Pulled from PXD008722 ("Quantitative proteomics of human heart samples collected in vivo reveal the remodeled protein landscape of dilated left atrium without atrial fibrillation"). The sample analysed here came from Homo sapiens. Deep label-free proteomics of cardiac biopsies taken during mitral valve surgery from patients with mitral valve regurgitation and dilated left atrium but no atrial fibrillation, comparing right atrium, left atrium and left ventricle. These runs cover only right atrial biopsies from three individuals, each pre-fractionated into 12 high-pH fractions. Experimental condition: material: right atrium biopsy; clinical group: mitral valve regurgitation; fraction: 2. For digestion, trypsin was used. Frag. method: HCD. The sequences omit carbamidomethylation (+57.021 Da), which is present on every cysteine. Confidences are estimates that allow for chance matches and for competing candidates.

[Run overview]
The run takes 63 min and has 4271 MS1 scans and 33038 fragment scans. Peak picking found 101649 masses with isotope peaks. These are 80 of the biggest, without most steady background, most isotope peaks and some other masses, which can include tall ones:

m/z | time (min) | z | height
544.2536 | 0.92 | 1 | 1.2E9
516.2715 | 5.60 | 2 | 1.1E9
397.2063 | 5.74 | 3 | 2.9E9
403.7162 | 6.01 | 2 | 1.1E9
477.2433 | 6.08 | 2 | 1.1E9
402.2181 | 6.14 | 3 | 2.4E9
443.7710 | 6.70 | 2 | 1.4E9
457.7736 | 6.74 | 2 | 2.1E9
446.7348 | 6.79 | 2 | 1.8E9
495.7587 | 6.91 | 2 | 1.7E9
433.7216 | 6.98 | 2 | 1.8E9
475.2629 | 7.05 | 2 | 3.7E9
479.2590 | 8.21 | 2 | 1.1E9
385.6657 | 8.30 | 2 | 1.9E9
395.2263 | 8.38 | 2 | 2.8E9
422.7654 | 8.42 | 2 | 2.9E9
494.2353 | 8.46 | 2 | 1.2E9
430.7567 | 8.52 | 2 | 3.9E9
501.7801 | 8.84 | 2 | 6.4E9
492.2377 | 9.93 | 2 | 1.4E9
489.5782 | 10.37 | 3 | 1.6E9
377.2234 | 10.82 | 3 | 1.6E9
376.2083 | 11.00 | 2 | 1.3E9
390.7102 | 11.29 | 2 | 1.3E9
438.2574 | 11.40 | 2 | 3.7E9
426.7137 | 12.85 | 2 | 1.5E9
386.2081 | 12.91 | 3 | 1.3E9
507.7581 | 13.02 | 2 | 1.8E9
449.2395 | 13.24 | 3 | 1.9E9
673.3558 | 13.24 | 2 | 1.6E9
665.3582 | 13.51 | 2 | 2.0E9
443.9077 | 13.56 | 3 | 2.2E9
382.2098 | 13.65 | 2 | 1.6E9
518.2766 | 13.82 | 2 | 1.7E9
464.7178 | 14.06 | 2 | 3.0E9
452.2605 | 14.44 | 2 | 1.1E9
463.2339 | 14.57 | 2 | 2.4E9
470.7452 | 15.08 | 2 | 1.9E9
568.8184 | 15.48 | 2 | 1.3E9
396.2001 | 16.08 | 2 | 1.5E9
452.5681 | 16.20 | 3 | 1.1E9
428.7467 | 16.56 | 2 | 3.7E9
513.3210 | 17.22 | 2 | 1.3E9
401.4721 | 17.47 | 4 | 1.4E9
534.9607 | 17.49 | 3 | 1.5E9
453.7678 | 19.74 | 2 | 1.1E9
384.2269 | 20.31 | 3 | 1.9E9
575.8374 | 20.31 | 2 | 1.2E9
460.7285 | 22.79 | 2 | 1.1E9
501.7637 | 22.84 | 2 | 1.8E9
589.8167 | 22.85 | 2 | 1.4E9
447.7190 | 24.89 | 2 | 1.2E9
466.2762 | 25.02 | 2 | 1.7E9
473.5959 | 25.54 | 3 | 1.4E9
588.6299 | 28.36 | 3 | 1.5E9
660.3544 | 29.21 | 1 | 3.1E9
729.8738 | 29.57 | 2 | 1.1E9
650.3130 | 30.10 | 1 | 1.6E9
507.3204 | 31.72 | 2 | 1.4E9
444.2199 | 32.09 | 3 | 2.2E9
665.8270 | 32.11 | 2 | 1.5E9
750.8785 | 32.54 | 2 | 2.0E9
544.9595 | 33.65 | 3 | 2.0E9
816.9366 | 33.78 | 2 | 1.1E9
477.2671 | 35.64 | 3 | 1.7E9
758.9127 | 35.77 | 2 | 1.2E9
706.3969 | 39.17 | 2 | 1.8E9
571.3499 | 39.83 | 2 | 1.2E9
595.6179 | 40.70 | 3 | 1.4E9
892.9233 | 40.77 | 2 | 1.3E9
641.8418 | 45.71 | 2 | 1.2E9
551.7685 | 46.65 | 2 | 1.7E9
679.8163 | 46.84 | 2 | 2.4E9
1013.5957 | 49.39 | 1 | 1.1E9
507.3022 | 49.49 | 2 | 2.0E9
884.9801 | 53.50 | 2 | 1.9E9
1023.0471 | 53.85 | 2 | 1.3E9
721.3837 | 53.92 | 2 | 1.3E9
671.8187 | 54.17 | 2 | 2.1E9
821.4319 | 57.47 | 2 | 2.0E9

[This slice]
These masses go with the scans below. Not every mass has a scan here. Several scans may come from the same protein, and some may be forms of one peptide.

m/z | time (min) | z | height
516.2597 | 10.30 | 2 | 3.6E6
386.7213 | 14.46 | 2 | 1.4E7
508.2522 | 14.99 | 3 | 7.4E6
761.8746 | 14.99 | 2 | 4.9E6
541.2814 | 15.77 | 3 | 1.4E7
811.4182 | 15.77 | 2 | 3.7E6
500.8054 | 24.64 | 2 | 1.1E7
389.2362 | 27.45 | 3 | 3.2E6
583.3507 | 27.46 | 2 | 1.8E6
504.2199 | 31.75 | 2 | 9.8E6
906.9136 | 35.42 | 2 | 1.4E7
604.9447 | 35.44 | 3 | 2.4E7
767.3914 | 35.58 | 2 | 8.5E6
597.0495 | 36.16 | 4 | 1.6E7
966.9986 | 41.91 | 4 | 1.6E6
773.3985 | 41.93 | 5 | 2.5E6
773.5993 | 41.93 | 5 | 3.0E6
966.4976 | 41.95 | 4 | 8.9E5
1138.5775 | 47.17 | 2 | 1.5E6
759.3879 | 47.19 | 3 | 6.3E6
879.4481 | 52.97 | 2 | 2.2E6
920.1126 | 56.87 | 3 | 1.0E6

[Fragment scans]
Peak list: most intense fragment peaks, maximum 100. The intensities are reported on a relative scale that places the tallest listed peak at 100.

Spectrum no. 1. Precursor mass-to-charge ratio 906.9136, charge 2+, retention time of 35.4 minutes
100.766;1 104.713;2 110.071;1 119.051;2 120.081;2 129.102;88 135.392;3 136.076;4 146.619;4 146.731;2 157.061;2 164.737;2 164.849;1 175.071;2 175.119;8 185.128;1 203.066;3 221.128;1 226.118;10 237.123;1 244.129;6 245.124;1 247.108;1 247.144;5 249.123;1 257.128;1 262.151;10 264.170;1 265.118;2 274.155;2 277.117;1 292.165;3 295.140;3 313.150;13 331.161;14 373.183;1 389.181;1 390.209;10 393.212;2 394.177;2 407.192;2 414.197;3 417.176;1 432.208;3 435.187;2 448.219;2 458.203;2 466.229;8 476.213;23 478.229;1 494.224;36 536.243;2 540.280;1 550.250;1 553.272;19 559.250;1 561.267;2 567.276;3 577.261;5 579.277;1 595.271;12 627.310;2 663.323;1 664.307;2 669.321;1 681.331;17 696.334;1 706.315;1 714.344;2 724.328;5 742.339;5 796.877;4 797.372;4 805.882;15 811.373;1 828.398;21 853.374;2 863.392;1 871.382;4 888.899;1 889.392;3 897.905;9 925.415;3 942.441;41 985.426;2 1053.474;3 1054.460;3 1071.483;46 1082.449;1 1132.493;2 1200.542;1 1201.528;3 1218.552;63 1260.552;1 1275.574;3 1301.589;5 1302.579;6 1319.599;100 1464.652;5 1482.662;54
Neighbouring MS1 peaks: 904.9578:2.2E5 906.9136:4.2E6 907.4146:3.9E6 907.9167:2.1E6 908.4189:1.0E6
Plausible peptides:
#1 SDKYTFENFQYQSR - very high, 99%
Matched peaks: 175.119 [y1], 262.151 [y2], 390.209 [y3], 553.272 [y4], 681.331 [y5], 828.398 [y6], 942.441 [y7], 1071.483 [y8], 536.243 [y8^2], 1218.552 [y9], 1319.599 [y10], 1482.662 [y11], 805.882 [y12^2], 863.392 [y13^2], 203.066 [b2], 331.161 [b3], 494.224 [b4], 595.271 [b5], 742.339 [b6], 871.382 [b7], 985.426 [b8], 1132.493 [b9], 1260.552 [b10], 245.124 [y2-17], 373.183 [y3-17], 663.323 [y5-18], 664.307 [y5-17], 811.373 [y6-17], 925.415 [y7-17], 1053.474 [y8-18], 1054.460 [y8-17], 1200.542 [y9-18], 1201.528 [y9-17], 1301.589 [y10-18], 1302.579 [y10-17], 1464.652 [y11-18], 796.877 [y12-18^2], 797.372 [y12-17^2], 313.150 [b3-18], 476.213 [b4-18], 577.261 [b5-18], 724.328 [b6-18], 853.374 [b7-18], 175.071 [a2], 466.229 [a4], 567.276 [a5], 714.344 [a6], 897.905 [parent-18^2], 221.128 [internal TF-28], 237.123 [internal YT-28], 244.129 [internal DK], 247.108 [internal YT-18], 249.123 [internal TF], 264.170 [internal KY-28], 265.118 [internal YT], 277.117 [internal FE], 292.165 [internal KY], 393.212 [internal KYT], 407.192 [internal DKY], 540.280 [internal KYTF], 120.081 [immonium F], 136.076 [immonium Y]

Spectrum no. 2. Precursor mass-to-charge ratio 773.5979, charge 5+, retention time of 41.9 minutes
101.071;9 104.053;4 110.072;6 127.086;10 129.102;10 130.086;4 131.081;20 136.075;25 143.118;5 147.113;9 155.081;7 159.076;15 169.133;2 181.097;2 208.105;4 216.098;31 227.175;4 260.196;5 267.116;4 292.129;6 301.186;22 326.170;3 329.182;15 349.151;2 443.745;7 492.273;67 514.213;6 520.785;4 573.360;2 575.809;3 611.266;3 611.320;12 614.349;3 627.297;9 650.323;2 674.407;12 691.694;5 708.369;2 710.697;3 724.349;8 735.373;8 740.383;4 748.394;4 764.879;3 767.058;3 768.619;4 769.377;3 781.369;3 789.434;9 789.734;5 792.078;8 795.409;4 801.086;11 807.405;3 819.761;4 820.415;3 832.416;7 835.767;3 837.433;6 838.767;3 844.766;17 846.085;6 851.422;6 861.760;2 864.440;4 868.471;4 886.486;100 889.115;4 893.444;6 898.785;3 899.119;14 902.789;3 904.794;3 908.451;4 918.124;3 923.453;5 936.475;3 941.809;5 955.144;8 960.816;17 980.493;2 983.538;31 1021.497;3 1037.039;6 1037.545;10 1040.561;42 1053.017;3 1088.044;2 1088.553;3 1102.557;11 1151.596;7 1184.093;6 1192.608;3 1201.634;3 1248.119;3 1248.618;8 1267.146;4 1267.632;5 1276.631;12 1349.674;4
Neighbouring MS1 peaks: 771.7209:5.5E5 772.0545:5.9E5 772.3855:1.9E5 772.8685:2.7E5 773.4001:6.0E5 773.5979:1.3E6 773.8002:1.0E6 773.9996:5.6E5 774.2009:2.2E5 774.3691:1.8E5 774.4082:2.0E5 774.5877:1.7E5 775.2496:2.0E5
Plausible peptides:
#1 SAGLPSHSSVISQHSKGSKSPDLLMYQGPPDTAEIIK picked at isotope +1 - moderate, 80%
#2 SAGLPSHSSVISQHSKGSKSPDLLMYQ[Deamidated]GPPDTAEIIK - very low, 5%
#3 another sequence or form - very low, 15%
Either deamidation, or the instrument picked a heavier isotope.
Matched peaks (top candidate): 147.113 [y1], 260.196 [y2], 573.360 [y5], 674.407 [y6], 789.434 [y7], 886.486 [y8], 443.745 [y8^2], 983.538 [y9], 492.273 [y9^2], 1040.561 [y10], 520.785 [y10^2], 159.076 [b2], 216.098 [b3], 329.182 [b4], 650.323 [b7], 923.453 [b10], 1088.044 [b22^2], 801.086 [b24^3], 844.766 [b25^3], 899.119 [b26^3], 941.809 [b27^3], 960.816 [b28^3], 129.102 [y1-18], 130.086 [y1-17], 868.471 [y8-18], 1151.596 [y11-17], 575.809 [y11-18^2], 1192.608 [b24-17^2], 131.081 [a2], 301.186 [a4], 127.086 [internal GP-28], 155.081 [internal GP], 227.175 [internal LL], 292.129 [internal YQ], 326.170 [internal PDL], 349.151 [internal YQG], 514.213 [internal PDTAE], 611.266 [internal PPDTAE], 627.297 [internal PDTAEI], 101.071 [immonium Q], 104.053 [immonium M], 110.072 [immonium H], 136.075 [immonium Y], 1088.553 [b22^2+i]

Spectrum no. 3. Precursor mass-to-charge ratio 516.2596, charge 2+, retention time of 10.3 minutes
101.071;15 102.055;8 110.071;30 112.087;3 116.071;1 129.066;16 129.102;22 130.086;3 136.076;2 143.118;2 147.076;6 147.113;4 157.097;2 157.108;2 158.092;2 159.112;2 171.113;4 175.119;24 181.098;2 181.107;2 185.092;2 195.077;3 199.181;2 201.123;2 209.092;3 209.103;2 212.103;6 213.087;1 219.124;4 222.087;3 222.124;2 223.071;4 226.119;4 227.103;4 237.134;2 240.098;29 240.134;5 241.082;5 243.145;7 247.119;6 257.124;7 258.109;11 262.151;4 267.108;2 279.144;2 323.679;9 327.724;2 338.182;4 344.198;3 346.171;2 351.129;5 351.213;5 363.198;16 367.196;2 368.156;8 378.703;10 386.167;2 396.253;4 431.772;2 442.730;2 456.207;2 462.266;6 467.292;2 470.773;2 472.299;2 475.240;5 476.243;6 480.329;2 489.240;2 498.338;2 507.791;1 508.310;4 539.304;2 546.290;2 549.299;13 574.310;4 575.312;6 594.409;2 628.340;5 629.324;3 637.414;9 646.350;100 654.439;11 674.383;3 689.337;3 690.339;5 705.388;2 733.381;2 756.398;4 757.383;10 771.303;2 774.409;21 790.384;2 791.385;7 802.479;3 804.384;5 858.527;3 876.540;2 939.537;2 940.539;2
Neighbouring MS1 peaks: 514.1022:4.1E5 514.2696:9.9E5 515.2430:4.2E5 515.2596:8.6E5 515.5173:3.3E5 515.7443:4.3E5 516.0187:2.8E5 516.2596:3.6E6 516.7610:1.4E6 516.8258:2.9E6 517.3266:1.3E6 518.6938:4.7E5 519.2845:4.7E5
Plausible peptides:
#1 EQQPSVTSR - very high, 99%
Matched peaks: 175.119 [y1], 262.151 [y2], 363.198 [y3], 462.266 [y4], 549.299 [y5], 646.350 [y6], 323.679 [y6^2], 774.409 [y7], 258.109 [b2], 386.167 [b3], 157.108 [y1-18], 158.092 [y1-17], 346.171 [y3-17], 628.340 [y6-18], 629.324 [y6-17], 756.398 [y7-18], 757.383 [y7-17], 378.703 [y7-18^2], 442.730 [y8-18^2], 240.098 [b2-18], 241.082 [b2-17], 368.156 [b3-18], 102.055 [a1], 157.097 [internal PS-28], 185.092 [internal PS], 201.123 [internal VT], 226.119 [internal QP], 257.124 [internal QQ], 101.071 [immonium Q], 112.087 [immonium R-17]

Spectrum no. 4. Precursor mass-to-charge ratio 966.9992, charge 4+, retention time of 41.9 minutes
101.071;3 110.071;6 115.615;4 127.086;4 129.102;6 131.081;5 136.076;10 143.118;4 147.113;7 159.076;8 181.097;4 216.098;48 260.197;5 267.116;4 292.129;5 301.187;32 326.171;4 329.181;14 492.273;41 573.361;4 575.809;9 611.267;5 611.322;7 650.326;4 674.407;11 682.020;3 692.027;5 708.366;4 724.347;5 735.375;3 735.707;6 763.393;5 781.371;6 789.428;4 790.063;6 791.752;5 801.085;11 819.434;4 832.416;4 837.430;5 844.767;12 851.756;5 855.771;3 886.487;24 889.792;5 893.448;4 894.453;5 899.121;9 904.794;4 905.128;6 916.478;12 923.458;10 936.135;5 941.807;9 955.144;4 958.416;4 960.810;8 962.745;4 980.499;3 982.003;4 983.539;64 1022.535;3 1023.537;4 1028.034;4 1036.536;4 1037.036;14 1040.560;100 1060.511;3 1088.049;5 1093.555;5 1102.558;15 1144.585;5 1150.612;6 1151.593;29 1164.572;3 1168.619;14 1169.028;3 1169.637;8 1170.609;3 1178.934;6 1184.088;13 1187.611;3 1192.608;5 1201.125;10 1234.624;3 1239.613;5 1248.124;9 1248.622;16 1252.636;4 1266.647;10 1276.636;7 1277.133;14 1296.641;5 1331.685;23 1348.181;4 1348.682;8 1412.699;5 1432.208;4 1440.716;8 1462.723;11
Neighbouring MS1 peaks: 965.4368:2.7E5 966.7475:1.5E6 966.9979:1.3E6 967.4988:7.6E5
Plausible peptides:
#1 SAGLPSHSSVISQHSKGSKSPDLLMYQGPPDTAEIIK picked at isotope +2 - very high, 99%
Matched peaks: 147.113 [y1], 260.197 [y2], 573.361 [y5], 674.407 [y6], 789.428 [y7], 886.487 [y8], 983.539 [y9], 492.273 [y9^2], 1040.560 [y10], 1168.619 [y11], 1331.685 [y12], 1462.723 [y13], 1178.934 [y33^3], 159.076 [b2], 216.098 [b3], 329.181 [b4], 650.326 [b7], 923.458 [b10], 1036.536 [b11], 982.003 [b20^2], 1088.049 [b22^2], 1144.585 [b23^2], 763.393 [b23^3], 1201.125 [b24^2], 801.085 [b24^3], 1266.647 [b25^2], 844.767 [b25^3], 1348.181 [b26^2], 899.121 [b26^3], 941.807 [b27^3], 1440.716 [b28^2], 960.810 [b28^3], 1239.613 [b36^3], 129.102 [y1-18], 1023.537 [y10-17], 1150.612 [y11-18], 1151.593 [y11-17], 575.809 [y11-18^2], 1093.555 [y20-17^2], 1192.608 [b24-17^2], 1432.208 [b28-17^2], 131.081 [a2], 301.187 [a4], 292.129 [internal YQ], 326.171 [internal PDL], 611.267 [internal PPDTAE], 101.071 [immonium Q], 110.071 [immonium H], 136.076 [immonium Y], 1348.682 [b26^2+i]

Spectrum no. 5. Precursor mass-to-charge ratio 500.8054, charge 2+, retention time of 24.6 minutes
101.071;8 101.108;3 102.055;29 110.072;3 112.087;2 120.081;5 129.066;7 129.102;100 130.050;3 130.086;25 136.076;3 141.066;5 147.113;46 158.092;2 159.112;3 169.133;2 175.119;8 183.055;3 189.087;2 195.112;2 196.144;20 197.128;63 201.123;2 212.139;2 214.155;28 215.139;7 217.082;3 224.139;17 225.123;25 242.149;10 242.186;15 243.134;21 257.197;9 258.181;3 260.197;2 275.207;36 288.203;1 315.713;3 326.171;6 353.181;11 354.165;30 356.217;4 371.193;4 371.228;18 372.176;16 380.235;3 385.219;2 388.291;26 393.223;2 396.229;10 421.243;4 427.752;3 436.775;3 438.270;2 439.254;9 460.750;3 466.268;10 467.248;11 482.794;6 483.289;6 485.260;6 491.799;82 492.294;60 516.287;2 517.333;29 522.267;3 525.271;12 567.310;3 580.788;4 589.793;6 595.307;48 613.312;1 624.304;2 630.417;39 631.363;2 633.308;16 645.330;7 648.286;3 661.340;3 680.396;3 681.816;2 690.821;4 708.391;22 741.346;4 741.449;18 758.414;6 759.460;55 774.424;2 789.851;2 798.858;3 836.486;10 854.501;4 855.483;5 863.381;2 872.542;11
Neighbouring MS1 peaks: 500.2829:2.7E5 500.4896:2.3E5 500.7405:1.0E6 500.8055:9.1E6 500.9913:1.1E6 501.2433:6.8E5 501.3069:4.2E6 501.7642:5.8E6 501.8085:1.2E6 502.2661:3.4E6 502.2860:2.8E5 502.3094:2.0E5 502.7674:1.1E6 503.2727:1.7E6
Plausible peptides:
#1 QLELEIKK - very high, 99%
Matched peaks: 147.113 [y1], 275.207 [y2], 388.291 [y3], 517.333 [y4], 630.417 [y5], 315.713 [y5^2], 759.460 [y6], 380.235 [y6^2], 872.542 [y7], 436.775 [y7^2], 242.149 [b2], 371.193 [b3], 613.312 [b5], 854.501 [b7], 427.752 [b7^2], 129.102 [y1-18], 130.086 [y1-17], 257.197 [y2-18], 258.181 [y2-17], 741.449 [y6-18], 371.228 [y6-18^2], 224.139 [b2-18], 225.123 [b2-17], 353.181 [b3-18], 354.165 [b3-17], 466.268 [b4-18], 467.248 [b4-17], 595.307 [b5-18], 708.391 [b6-18], 836.486 [b7-18], 101.071 [a1], 214.155 [a2], 491.799 [parent-18^2], 492.294 [parent-17^2], 215.139 [internal LE-28], 242.186 [internal IK], 243.134 [internal LE], 356.217 [internal LEL], 372.176 [internal ELE], 485.260 [internal LELE], 101.108 [immonium K], 102.055 [immonium E]

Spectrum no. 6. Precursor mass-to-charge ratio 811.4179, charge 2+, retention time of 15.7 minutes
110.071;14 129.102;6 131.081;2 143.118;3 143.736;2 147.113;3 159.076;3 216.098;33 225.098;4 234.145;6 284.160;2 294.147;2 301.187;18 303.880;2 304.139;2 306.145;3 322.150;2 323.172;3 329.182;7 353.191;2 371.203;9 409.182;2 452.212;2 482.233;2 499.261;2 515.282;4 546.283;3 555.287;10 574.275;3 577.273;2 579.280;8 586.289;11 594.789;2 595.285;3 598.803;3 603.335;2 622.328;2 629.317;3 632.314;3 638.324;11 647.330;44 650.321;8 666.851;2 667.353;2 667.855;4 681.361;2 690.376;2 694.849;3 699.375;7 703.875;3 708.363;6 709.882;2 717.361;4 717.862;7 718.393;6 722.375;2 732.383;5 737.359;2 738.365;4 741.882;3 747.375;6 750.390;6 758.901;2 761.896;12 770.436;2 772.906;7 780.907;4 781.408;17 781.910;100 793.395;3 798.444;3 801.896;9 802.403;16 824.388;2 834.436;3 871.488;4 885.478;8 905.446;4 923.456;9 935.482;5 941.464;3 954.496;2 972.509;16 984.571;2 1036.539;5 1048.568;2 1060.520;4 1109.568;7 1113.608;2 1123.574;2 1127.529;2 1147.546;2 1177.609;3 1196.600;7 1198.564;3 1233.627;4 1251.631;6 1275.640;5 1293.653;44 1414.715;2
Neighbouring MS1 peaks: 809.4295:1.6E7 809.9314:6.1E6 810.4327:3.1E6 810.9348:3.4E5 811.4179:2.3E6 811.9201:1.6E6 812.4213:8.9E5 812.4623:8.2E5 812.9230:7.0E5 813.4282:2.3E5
Plausible peptides:
#1 SAGLPSHSSVISQHSK - very high, 99%
Matched peaks: 147.113 [y1], 234.145 [y2], 371.203 [y3], 499.261 [y4], 586.289 [y5], 699.375 [y6], 798.444 [y7], 885.478 [y8], 972.509 [y9], 1109.568 [y10], 555.287 [y10^2], 1196.600 [y11], 598.803 [y11^2], 1293.653 [y12], 647.330 [y12^2], 703.875 [y13^2], 732.383 [y14^2], 159.076 [b2], 216.098 [b3], 329.182 [b4], 650.321 [b7], 737.359 [b8], 824.388 [b9], 923.456 [b10], 1036.539 [b11], 1123.574 [b12], 1251.631 [b13], 694.849 [b14^2], 738.365 [b15^2], 129.102 [y1-18], 353.191 [y3-18], 482.233 [y4-17], 681.361 [y6-18], 954.496 [y9-18], 546.283 [y10-18^2], 1275.640 [y12-18], 638.324 [y12-18^2], 758.901 [y15-18^2], 632.314 [b7-18], 905.446 [b10-18], 1233.627 [b13-18], 131.081 [a2], 301.187 [a4], 622.328 [a7], 225.098 [internal SH], 304.139 [internal PSH-18], 322.150 [internal PSH], 409.182 [internal PSHS], 595.285 [internal PSHSSV], 110.071 [immonium H]

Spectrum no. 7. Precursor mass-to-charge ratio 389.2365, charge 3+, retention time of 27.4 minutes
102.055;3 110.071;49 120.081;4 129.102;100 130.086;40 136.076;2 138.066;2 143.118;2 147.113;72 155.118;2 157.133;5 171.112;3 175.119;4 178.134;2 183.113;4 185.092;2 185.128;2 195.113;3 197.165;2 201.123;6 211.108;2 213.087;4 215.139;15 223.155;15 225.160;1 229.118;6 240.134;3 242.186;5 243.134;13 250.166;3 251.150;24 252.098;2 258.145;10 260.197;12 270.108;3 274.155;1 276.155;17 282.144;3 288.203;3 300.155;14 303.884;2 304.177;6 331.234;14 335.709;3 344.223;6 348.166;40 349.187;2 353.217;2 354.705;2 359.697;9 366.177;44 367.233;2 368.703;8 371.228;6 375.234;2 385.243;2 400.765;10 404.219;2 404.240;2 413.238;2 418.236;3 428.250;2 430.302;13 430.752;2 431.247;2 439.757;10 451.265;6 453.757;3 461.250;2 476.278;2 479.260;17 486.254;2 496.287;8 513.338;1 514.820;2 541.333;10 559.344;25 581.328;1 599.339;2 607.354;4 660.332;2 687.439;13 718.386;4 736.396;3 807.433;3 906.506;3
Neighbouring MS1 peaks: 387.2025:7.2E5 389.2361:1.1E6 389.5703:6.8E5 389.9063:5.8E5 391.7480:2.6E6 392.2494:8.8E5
Plausible peptides:
#1 HLDLKEVAIK - very high, 99%
Matched peaks: 147.113 [y1], 260.197 [y2], 331.234 [y3], 430.302 [y4], 559.344 [y5], 687.439 [y6], 344.223 [y6^2], 400.765 [y7^2], 514.820 [y9^2], 251.150 [b2], 366.177 [b3], 479.260 [b4], 240.134 [b4^2], 607.354 [b5], 736.396 [b6], 368.703 [b6^2], 418.236 [b7^2], 906.506 [b8], 453.757 [b8^2], 129.102 [y1-18], 130.086 [y1-17], 242.186 [y2-18], 541.333 [y5-18], 335.709 [y6-17^2], 348.166 [b3-18], 461.250 [b4-18], 718.386 [b6-18], 359.697 [b6-18^2], 223.155 [a2], 451.265 [a4], 143.118 [internal VA-28], 157.133 [internal AI-28], 171.112 [internal VA], 185.128 [internal AI], 201.123 [internal LD-28], 229.118 [internal LD], 258.145 [internal KE], 282.144 [internal EVA-18], 300.155 [internal EVA], 353.217 [internal LKE-18], 371.228 [internal LKE], 413.238 [internal EVAI], 428.250 [internal KEVA], 486.254 [internal DLKE], 102.055 [immonium E], 110.071 [immonium H]

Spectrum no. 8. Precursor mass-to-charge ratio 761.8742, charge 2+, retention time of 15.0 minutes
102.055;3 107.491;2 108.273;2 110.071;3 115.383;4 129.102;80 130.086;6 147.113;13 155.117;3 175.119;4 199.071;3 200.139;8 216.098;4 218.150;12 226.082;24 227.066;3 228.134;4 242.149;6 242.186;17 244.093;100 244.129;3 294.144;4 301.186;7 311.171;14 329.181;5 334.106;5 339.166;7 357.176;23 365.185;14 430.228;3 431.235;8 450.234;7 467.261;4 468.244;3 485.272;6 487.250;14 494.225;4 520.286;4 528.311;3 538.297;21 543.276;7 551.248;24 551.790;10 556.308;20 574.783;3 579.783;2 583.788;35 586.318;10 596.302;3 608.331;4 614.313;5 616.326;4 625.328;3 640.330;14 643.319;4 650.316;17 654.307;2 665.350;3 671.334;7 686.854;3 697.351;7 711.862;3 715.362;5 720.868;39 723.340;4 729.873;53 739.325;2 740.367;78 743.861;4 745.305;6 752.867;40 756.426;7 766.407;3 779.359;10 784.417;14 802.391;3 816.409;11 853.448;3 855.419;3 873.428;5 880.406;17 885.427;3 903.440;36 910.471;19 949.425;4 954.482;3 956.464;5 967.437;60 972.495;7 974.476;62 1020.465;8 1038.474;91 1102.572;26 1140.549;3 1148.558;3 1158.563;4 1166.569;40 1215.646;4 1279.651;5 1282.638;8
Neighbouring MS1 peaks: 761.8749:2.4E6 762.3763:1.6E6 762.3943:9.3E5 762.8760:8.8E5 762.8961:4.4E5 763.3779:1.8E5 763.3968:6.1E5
Plausible peptides:
#1 ENIKASTEVGEM[Oxidation]AK - very high, 99%
Matched peaks: 147.113 [y1], 218.150 [y2], 365.185 [y3], 494.225 [y4], 551.248 [y5], 650.316 [y6], 779.359 [y7], 880.406 [y8], 967.437 [y9], 1038.474 [y10], 1166.569 [y11], 583.788 [y11^2], 1279.651 [y12], 640.330 [y12^2], 697.351 [y13^2], 244.093 [b2], 357.176 [b3], 485.272 [b4], 556.308 [b5], 873.428 [b8], 972.495 [b9], 1158.563 [b11], 579.783 [b11^2], 129.102 [y1-18], 130.086 [y1-17], 200.139 [y2-18], 301.186 [y3-64], 430.228 [y4-64], 487.250 [y5-64], 586.318 [y6-64], 715.362 [y7-64], 816.409 [y8-64], 903.440 [y9-64], 949.425 [y9-18], 974.476 [y10-64], 1020.465 [y10-18], 1102.572 [y11-64], 1148.558 [y11-18], 551.790 [y11-64^2], 574.783 [y11-18^2], 608.331 [y12-64^2], 665.350 [y13-64^2], 226.082 [b2-18], 227.066 [b2-17], 339.166 [b3-18], 467.261 [b4-18], 468.244 [b4-17], 538.297 [b5-18], 625.328 [b6-18], 855.419 [b8-18], 954.482 [b9-18], 1140.549 [b11-18], 102.055 [a1], 216.098 [a2], 329.181 [a3], 528.311 [a5], 729.873 [parent-64^2], 752.867 [parent-18^2], 228.134 [internal NI], 242.186 [internal IK], 334.106 [internal GEM[Oxidation]]

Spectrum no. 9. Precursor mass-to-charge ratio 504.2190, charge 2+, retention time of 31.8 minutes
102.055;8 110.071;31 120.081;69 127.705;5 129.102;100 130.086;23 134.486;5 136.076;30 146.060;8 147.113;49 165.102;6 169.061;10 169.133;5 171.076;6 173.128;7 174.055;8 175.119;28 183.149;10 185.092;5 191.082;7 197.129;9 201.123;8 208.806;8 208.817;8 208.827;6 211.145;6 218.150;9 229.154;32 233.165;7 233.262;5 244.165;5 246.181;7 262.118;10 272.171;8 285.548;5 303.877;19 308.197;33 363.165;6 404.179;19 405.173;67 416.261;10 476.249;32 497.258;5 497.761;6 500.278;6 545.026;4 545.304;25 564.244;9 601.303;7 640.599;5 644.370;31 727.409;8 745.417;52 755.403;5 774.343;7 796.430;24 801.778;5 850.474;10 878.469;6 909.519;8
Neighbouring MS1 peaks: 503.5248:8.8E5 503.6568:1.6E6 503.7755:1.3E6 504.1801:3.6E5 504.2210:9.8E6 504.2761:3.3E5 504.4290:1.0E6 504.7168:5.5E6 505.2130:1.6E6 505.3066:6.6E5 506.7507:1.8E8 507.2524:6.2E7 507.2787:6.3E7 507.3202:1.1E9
Plausible peptides: no reliable match

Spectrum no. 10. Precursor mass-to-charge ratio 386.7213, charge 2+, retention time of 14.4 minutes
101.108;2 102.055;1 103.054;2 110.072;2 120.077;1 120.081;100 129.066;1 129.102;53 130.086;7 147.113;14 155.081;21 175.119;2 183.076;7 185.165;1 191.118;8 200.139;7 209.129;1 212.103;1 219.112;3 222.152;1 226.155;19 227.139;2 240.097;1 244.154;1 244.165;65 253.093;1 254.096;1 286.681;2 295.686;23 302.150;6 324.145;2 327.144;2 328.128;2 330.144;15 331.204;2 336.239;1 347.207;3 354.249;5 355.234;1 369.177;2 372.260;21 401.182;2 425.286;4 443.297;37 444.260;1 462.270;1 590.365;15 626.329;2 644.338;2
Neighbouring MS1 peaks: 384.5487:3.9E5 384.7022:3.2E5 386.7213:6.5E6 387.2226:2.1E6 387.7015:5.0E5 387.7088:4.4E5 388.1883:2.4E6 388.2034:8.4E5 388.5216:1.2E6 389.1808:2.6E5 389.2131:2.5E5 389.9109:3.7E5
Plausible peptides:
#1 [Gln->pyro-Glu]-QAFAKPK - very high, 99%
Matched peaks: 147.113 [y1], 244.165 [y2], 372.260 [y3], 443.297 [y4], 222.152 [y4^2], 590.365 [y5], 295.686 [y5^2], 331.204 [y6^2], 183.076 [b2], 330.144 [b3], 401.182 [b4], 626.329 [b6], 129.102 [y1-18], 130.086 [y1-17], 226.155 [y2-18], 227.139 [y2-17], 354.249 [y3-18], 355.234 [y3-17], 425.286 [y4-18], 155.081 [a2], 302.150 [a3], 191.118 [internal AF-28], 200.139 [internal AK], 219.112 [internal AF], 347.207 [internal FAK], 444.260 [internal FAKP], 101.108 [immonium K], 120.081 [immonium F]

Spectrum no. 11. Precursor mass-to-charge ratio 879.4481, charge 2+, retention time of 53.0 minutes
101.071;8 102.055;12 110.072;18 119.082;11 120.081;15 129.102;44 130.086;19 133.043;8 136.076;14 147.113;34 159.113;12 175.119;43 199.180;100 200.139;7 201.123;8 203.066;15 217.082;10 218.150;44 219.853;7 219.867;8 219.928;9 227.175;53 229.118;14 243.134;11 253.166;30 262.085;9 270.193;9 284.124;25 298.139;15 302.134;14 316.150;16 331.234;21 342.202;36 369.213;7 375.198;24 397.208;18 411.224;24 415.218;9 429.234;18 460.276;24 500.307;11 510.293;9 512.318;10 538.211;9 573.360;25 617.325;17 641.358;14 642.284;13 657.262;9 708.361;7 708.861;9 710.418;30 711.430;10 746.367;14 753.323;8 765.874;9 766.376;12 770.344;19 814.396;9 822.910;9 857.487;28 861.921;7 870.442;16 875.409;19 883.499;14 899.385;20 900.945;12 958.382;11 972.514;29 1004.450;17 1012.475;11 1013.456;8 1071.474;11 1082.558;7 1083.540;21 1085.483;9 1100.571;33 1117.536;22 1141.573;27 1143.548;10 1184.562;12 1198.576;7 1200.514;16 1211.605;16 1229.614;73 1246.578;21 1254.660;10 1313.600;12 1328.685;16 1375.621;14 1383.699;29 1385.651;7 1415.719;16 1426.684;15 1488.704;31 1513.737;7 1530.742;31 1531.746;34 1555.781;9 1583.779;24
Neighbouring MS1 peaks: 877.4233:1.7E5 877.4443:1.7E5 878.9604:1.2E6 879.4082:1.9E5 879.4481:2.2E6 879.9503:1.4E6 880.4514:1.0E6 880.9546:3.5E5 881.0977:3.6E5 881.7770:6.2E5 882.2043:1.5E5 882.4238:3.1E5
Plausible peptides:
#1 LLDSVEQDFHLEIAK picked at isotope +1 - high, 90%
Matched peaks: 147.113 [y1], 218.150 [y2], 331.234 [y3], 460.276 [y4], 573.360 [y5], 710.418 [y6], 857.487 [y7], 972.514 [y8], 1100.571 [y9], 1229.614 [y10], 1328.685 [y11], 1415.719 [y12], 708.361 [y12^2], 1530.742 [y13], 765.874 [y13^2], 227.175 [b2], 342.202 [b3], 429.234 [b4], 1184.562 [b10], 1426.684 [b12], 129.102 [y1-18], 130.086 [y1-17], 200.139 [y2-18], 201.123 [y2-17], 1082.558 [y9-18], 1083.540 [y9-17], 1211.605 [y10-18], 411.224 [b4-18], 510.293 [b5-18], 199.180 [a2], 870.442 [parent-17^2], 203.066 [internal DS], 229.118 [internal LD], 243.134 [internal LE], 284.124 [internal DSV-18], 298.139 [internal LDS-18], 302.134 [internal DSV], 316.150 [internal LDS], 415.218 [internal LDSV], 101.071 [immonium Q], 102.055 [immonium E], 110.072 [immonium H], 120.081 [immonium F], 708.861 [y12^2+i], 766.376 [y13^2+i], 1531.746 [y13+i]

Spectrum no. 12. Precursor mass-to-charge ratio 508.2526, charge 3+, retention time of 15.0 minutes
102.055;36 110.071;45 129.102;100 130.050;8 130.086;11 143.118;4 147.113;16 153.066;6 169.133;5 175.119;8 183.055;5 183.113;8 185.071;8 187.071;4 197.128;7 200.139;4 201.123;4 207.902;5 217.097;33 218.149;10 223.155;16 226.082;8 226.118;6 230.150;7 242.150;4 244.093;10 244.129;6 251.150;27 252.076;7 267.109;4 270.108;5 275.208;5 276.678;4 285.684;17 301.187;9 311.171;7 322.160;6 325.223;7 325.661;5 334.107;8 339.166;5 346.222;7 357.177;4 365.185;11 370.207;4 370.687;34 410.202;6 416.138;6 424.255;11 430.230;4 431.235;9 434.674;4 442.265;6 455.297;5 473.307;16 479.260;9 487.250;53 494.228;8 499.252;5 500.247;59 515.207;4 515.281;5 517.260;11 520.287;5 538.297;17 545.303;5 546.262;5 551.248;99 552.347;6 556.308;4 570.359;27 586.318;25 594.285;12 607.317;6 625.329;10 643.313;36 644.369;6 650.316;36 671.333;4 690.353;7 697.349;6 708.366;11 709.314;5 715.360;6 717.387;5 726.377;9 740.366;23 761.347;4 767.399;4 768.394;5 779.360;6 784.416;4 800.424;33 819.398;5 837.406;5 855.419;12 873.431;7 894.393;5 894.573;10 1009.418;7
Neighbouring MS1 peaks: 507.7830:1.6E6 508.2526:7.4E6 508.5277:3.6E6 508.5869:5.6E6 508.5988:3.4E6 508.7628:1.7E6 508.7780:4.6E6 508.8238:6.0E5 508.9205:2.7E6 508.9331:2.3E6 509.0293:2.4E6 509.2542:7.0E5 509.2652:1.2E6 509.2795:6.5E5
Same neutral mass as scan 8, in a different charge state and at about the same time. Recurring here: scan 8's y1, y2, y3, y4, y5, y6, y7 and y13^2.
Plausible peptides:
#1 ENIKASTEVGEM[Oxidation]AK - very high, 99%
Matched peaks: 147.113 [y1], 218.149 [y2], 365.185 [y3], 494.228 [y4], 551.248 [y5], 650.316 [y6], 325.661 [y6^2], 779.360 [y7], 697.349 [y13^2], 244.093 [b2], 357.177 [b3], 556.308 [b5], 873.431 [b8], 129.102 [y1-18], 130.086 [y1-17], 200.139 [y2-18], 201.123 [y2-17], 301.187 [y3-64], 430.230 [y4-64], 487.250 [y5-64], 586.318 [y6-64], 715.360 [y7-64], 761.347 [y7-18], 226.082 [b2-18], 339.166 [b3-18], 538.297 [b5-18], 625.329 [b6-18], 726.377 [b7-18], 855.419 [b8-18], 102.055 [a1], 334.107 [internal GEM[Oxidation]]

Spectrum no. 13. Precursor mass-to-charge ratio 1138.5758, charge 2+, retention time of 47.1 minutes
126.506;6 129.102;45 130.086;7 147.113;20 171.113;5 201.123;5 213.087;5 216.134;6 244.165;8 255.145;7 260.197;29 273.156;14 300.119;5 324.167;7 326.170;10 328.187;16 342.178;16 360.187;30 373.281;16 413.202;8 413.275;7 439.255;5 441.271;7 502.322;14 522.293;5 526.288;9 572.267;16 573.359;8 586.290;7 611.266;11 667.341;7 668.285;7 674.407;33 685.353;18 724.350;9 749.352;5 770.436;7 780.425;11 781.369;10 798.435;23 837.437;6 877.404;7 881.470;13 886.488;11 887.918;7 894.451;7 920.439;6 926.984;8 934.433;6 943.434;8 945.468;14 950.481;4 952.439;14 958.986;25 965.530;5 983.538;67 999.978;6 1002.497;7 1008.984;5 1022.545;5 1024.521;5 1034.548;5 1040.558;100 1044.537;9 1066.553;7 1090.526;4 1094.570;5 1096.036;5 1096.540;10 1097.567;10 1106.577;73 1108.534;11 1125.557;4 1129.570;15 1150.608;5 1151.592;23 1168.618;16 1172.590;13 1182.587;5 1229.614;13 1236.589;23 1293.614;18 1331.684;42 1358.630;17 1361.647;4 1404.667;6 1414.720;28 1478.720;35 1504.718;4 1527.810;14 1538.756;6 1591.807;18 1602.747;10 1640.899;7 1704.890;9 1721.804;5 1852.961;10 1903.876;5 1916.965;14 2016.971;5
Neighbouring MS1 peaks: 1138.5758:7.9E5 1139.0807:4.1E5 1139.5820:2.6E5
Plausible peptides:
#1 GSKSPDLLM[Oxidation]YQGPPDTAEIIK - very high, 99%
Matched peaks: 147.113 [y1], 260.197 [y2], 373.281 [y3], 502.322 [y4], 573.359 [y5], 674.407 [y6], 886.488 [y8], 983.538 [y9], 1040.558 [y10], 1168.618 [y11], 1331.684 [y12], 1478.720 [y13], 1591.807 [y14], 1704.890 [y15], 1916.965 [y17], 958.986 [y17^2], 1002.497 [y18^2], 1066.553 [y19^2], 273.156 [b3], 360.187 [b4], 572.267 [b6], 685.353 [b7], 798.435 [b8], 945.468 [b9], 1108.534 [b10], 1236.589 [b11], 1293.614 [b12], 1602.747 [b15], 887.918 [b17^2], 1903.876 [b18], 952.439 [b18^2], 2016.971 [b19], 1008.984 [b19^2], 129.102 [y1-18], 130.086 [y1-17], 965.530 [y9-18], 1022.545 [y10-18], 1150.608 [y11-18], 1151.592 [y11-17], 1414.720 [y13-64], 1527.810 [y14-64], 1852.961 [y17-64], 926.984 [y17-64^2], 950.481 [y17-17^2], 1034.548 [y19-64^2], 255.145 [b3-18], 342.178 [b4-18], 667.341 [b7-18], 780.425 [b8-18], 881.470 [b9-64], 1044.537 [b10-64], 1090.526 [b10-18], 1172.590 [b11-64], 1229.614 [b12-64], 1538.756 [b15-64], 943.434 [b18-18^2], 999.978 [b19-18^2], 770.436 [a8], 1106.577 [parent-64^2], 1129.570 [parent-18^2], 213.087 [internal PD], 216.134 [internal SK], 300.119 [internal SPD], 326.170 [internal PDL], 413.202 [internal SPDL], 439.255 [internal PDLL], 586.290 [internal PDLLM[Oxidation]], 611.266 [internal PPDTAE], 749.352 [internal PDLLM[Oxidation]Y]

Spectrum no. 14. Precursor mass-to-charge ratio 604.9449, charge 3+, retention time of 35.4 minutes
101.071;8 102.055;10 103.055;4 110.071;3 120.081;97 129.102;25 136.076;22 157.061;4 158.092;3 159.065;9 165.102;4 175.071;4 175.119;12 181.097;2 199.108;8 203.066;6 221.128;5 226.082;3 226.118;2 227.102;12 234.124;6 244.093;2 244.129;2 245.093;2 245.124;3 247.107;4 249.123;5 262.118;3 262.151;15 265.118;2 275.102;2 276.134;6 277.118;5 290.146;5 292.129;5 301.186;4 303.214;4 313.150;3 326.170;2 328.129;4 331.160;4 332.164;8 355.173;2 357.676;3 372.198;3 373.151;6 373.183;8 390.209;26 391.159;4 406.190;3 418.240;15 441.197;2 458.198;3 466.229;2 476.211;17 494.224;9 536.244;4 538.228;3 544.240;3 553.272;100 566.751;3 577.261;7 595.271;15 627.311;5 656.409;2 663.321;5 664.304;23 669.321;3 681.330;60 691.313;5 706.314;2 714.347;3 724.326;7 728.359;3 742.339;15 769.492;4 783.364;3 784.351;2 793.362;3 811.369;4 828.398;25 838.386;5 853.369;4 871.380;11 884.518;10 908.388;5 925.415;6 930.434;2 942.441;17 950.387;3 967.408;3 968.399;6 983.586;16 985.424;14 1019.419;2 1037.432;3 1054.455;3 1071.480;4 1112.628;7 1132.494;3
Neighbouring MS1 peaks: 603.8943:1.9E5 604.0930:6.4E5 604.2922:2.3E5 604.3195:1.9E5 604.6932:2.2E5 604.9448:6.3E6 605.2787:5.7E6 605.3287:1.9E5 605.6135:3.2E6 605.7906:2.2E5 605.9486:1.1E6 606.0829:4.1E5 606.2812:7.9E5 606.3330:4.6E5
Same neutral mass as scan 1, at another charge and at about the same time. Recurring here: scan 1's y2, y3, y4, y5, y6, y7, y8 and y8^2.
Plausible peptides:
#1 SDKYTFENFQYQSR - very high, 99%
Matched peaks: 175.119 [y1], 262.151 [y2], 390.209 [y3], 553.272 [y4], 681.330 [y5], 828.398 [y6], 942.441 [y7], 1071.480 [y8], 536.244 [y8^2], 203.066 [b2], 331.160 [b3], 494.224 [b4], 595.271 [b5], 742.339 [b6], 871.380 [b7], 985.424 [b8], 1132.494 [b9], 566.751 [b9^2], 158.092 [y1-17], 245.124 [y2-17], 372.198 [y3-18], 373.183 [y3-17], 663.321 [y5-18], 664.304 [y5-17], 332.164 [y5-18^2], 811.369 [y6-17], 406.190 [y6-17^2], 925.415 [y7-17], 1054.455 [y8-17], 313.150 [b3-18], 476.211 [b4-18], 577.261 [b5-18], 724.326 [b6-18], 853.369 [b7-18], 967.408 [b8-18], 968.399 [b8-17], 175.071 [a2], 466.229 [a4], 714.347 [a6], 221.128 [internal TF-28], 226.082 [internal EN-18], 234.124 [internal NF-28], 244.093 [internal EN], 244.129 [internal DK], 247.107 [internal YT-18], 249.123 [internal TF], 262.118 [internal NF], 265.118 [internal YT], 276.134 [internal FQ], 277.118 [internal FE], 292.129 [internal QY], 373.151 [internal FEN-18], 391.159 [internal FEN], 538.228 [internal FENF], 101.071 [immonium Q], 102.055 [immonium E], 120.081 [immonium F], 136.076 [immonium Y]

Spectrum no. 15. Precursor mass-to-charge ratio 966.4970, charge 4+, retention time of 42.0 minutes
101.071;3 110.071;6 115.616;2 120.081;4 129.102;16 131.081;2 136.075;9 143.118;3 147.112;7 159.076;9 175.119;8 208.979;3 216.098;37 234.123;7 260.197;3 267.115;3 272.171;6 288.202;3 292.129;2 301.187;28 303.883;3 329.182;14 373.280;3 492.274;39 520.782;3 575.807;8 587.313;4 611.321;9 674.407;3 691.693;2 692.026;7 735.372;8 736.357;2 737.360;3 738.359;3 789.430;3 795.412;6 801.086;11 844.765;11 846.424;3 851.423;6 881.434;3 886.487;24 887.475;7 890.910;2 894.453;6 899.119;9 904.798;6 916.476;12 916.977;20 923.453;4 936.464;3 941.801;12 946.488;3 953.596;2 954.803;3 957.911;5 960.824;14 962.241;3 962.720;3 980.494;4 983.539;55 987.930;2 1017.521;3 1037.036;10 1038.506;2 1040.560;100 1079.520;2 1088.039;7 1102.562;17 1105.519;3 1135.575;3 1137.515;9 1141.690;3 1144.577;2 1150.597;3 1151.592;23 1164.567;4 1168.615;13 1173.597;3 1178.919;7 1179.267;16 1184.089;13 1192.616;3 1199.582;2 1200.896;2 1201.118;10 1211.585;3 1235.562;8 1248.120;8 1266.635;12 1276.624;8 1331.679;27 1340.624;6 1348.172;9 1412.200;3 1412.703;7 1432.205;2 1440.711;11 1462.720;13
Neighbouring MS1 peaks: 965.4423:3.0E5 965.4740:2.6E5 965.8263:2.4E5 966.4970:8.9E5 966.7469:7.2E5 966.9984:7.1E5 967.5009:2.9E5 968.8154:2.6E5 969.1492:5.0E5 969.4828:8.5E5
Compared with scan 6, this peptide measures about 2241.14 Da heavier. The peaks in common include that scan's b2, b3, b4, b8, b10, b15^2 and y1.
Plausible peptides:
#1 SAGLPSHSSVISQHSKGSKSPDLLMYQGPPDTAEIIK - very high, 99%
Matched peaks: 147.112 [y1], 260.197 [y2], 373.280 [y3], 674.407 [y6], 789.430 [y7], 886.487 [y8], 983.539 [y9], 492.274 [y9^2], 1040.560 [y10], 520.782 [y10^2], 1168.615 [y11], 1331.679 [y12], 1462.720 [y13], 1178.919 [y33^3], 159.076 [b2], 216.098 [b3], 329.182 [b4], 737.360 [b8], 923.453 [b10], 738.359 [b15^2], 1088.039 [b22^2], 1144.577 [b23^2], 1201.118 [b24^2], 801.086 [b24^3], 1266.635 [b25^2], 844.765 [b25^3], 1348.172 [b26^2], 899.119 [b26^3], 1412.200 [b27^2], 941.801 [b27^3], 1440.711 [b28^2], 960.824 [b28^3], 129.102 [y1-18], 1150.597 [y11-18], 1151.592 [y11-17], 575.807 [y11-18^2], 1079.520 [b22-17^2], 1135.575 [b23-18^2], 1192.616 [b24-17^2], 1432.205 [b28-17^2], 131.081 [a2], 301.187 [a4], 962.241 [parent-17^4], 292.129 [internal YQ], 101.071 [immonium Q], 110.071 [immonium H], 136.075 [immonium Y], 1412.703 [b27^2+i]

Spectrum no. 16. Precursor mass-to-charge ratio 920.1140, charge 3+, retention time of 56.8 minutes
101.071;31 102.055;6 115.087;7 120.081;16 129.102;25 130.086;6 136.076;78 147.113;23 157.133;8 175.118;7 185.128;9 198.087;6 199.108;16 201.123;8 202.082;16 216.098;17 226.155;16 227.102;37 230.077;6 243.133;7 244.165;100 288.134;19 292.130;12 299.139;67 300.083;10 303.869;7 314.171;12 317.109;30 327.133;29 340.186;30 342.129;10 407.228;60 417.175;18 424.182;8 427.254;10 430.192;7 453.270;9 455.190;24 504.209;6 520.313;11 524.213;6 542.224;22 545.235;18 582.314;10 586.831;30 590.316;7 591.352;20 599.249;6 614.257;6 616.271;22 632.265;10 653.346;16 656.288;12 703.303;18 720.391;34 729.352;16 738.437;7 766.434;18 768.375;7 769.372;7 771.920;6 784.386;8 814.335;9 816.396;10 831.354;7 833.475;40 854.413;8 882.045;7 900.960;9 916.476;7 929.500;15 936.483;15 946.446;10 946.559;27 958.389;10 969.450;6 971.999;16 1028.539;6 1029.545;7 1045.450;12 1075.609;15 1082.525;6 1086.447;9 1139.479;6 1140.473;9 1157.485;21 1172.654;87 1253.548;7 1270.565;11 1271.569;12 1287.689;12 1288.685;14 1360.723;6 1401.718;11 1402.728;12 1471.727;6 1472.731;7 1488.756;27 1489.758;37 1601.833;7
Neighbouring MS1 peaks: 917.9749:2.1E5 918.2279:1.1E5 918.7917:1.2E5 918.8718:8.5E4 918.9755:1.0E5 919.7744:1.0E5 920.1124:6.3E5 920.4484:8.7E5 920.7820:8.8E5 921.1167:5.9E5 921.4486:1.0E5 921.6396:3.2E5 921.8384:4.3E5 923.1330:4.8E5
Plausible peptides:
#1 YYQSPW[Trp->Kynurenin]EQAISNDPELLEALYPK - high, 85%
#2 another sequence or form - very low, 15%
Matched peaks: 147.113 [y1], 244.165 [y2], 407.228 [y3], 520.313 [y4], 591.352 [y5], 720.391 [y6], 833.475 [y7], 946.559 [y8], 1075.609 [y9], 1172.654 [y10], 586.831 [y10^2], 1287.689 [y11], 1401.718 [y12], 1488.756 [y13], 1601.833 [y14], 900.960 [y16^2], 327.133 [b2], 455.190 [b3], 542.224 [b4], 958.389 [b7], 1086.447 [b8], 1157.485 [b9], 1270.565 [b10], 129.102 [y1-18], 130.086 [y1-17], 226.155 [y2-18], 1471.727 [y13-17], 524.213 [b4-18], 1139.479 [b9-18], 1140.473 [b9-17], 1253.548 [b10-17], 299.139 [a2], 157.133 [internal AI-28], 185.128 [internal AI], 198.087 [internal QS-18], 199.108 [internal PE-28], 201.123 [internal IS], 202.082 [internal SN], 216.098 [internal QS], 227.102 [internal PE], 230.077 [internal ND], 243.133 [internal EL], 288.134 [internal PW[Trp->Kynurenin]], 292.130 [internal YQ], 314.171 [internal LEA], 317.109 [internal SND], 340.186 [internal PEL], 342.129 [internal DPE], 417.175 [internal PW[Trp->Kynurenin]E], 427.254 [internal LLEA], 430.192 [internal ISND], 453.270 [internal PELL], 504.209 [internal SPW[Trp->Kynurenin]E], 545.235 [internal PW[Trp->Kynurenin]EQ], 582.314 [internal PELLE], 616.271 [internal PW[Trp->Kynurenin]EQA], 653.346 [internal PELLEA], 729.352 [internal PW[Trp->Kynurenin]EQAI], 101.071 [immonium Q], 102.055 [immonium E], 136.076 [immonium Y], 1271.569 [b10+i], 1288.685 [y11+i], 1402.728 [y12+i], 1472.731 [y13-17+i], 1489.758 [y13+i]

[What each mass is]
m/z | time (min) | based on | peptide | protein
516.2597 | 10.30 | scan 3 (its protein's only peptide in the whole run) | EQQPSVTSR | DNAJB2 (rests on one peptide)
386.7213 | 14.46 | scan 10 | [Gln->pyro-Glu]-QAFAKPK | TWF2
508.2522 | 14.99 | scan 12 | ENIKASTEVGEM[Oxidation]AK | AK4
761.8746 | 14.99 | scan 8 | ENIKASTEVGEM[Oxidation]AK | AK4
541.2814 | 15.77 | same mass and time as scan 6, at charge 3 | SAGLPSHSSVISQHSK | KGD4
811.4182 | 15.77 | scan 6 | SAGLPSHSSVISQHSK | KGD4
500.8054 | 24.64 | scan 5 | QLELEIKK | CHMP2B
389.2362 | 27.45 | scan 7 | HLDLKEVAIK | ATL2
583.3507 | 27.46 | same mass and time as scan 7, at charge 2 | HLDLKEVAIK | ATL2
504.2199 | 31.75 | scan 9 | not assigned | -
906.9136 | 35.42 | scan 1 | SDKYTFENFQYQSR | MYOZ2
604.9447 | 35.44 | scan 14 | SDKYTFENFQYQSR | MYOZ2
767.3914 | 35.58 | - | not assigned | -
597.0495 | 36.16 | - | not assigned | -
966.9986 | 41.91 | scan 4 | SAGLPSHSSVISQHSKGSKSPDLLMYQGPPDTAEIIK picked at isotope +2 | KGD4
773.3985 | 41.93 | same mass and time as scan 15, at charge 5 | SAGLPSHSSVISQHSKGSKSPDLLMYQGPPDTAEIIK | KGD4
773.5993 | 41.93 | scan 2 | SAGLPSHSSVISQHSKGSKSPDLLMYQGPPDTAEIIK picked at isotope +1 (uncertain) | KGD4
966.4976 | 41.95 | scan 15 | SAGLPSHSSVISQHSKGSKSPDLLMYQGPPDTAEIIK | KGD4
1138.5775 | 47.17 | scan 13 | GSKSPDLLM[Oxidation]YQGPPDTAEIIK | KGD4
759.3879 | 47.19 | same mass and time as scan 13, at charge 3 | GSKSPDLLM[Oxidation]YQGPPDTAEIIK | KGD4
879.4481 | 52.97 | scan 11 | LLDSVEQDFHLEIAK picked at isotope +1 | TWF2
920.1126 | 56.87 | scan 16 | YYQSPW[Trp->Kynurenin]EQAISNDPELLEALYPK | MYOZ2

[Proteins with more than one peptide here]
- Scans 1, 14 and 16: 2 peptides of Myozenin-2 (MYOZ2, Q9NPC6). These scans cover residues 65-78 and 147-169 of its 264 residues.
- Scans 2, 4, 6, 13 and 15: 3 peptides of Alpha-ketoglutarate dehydrogenase component 4 (KGD4, P82909). These scans cover residues 42-78 of its 103 residues.
- Scans 10 and 11: 2 peptides of Twinfilin-2 (TWF2, Q6IBS0). These scans cover residues 279-293 and 321-327 of its 349 residues.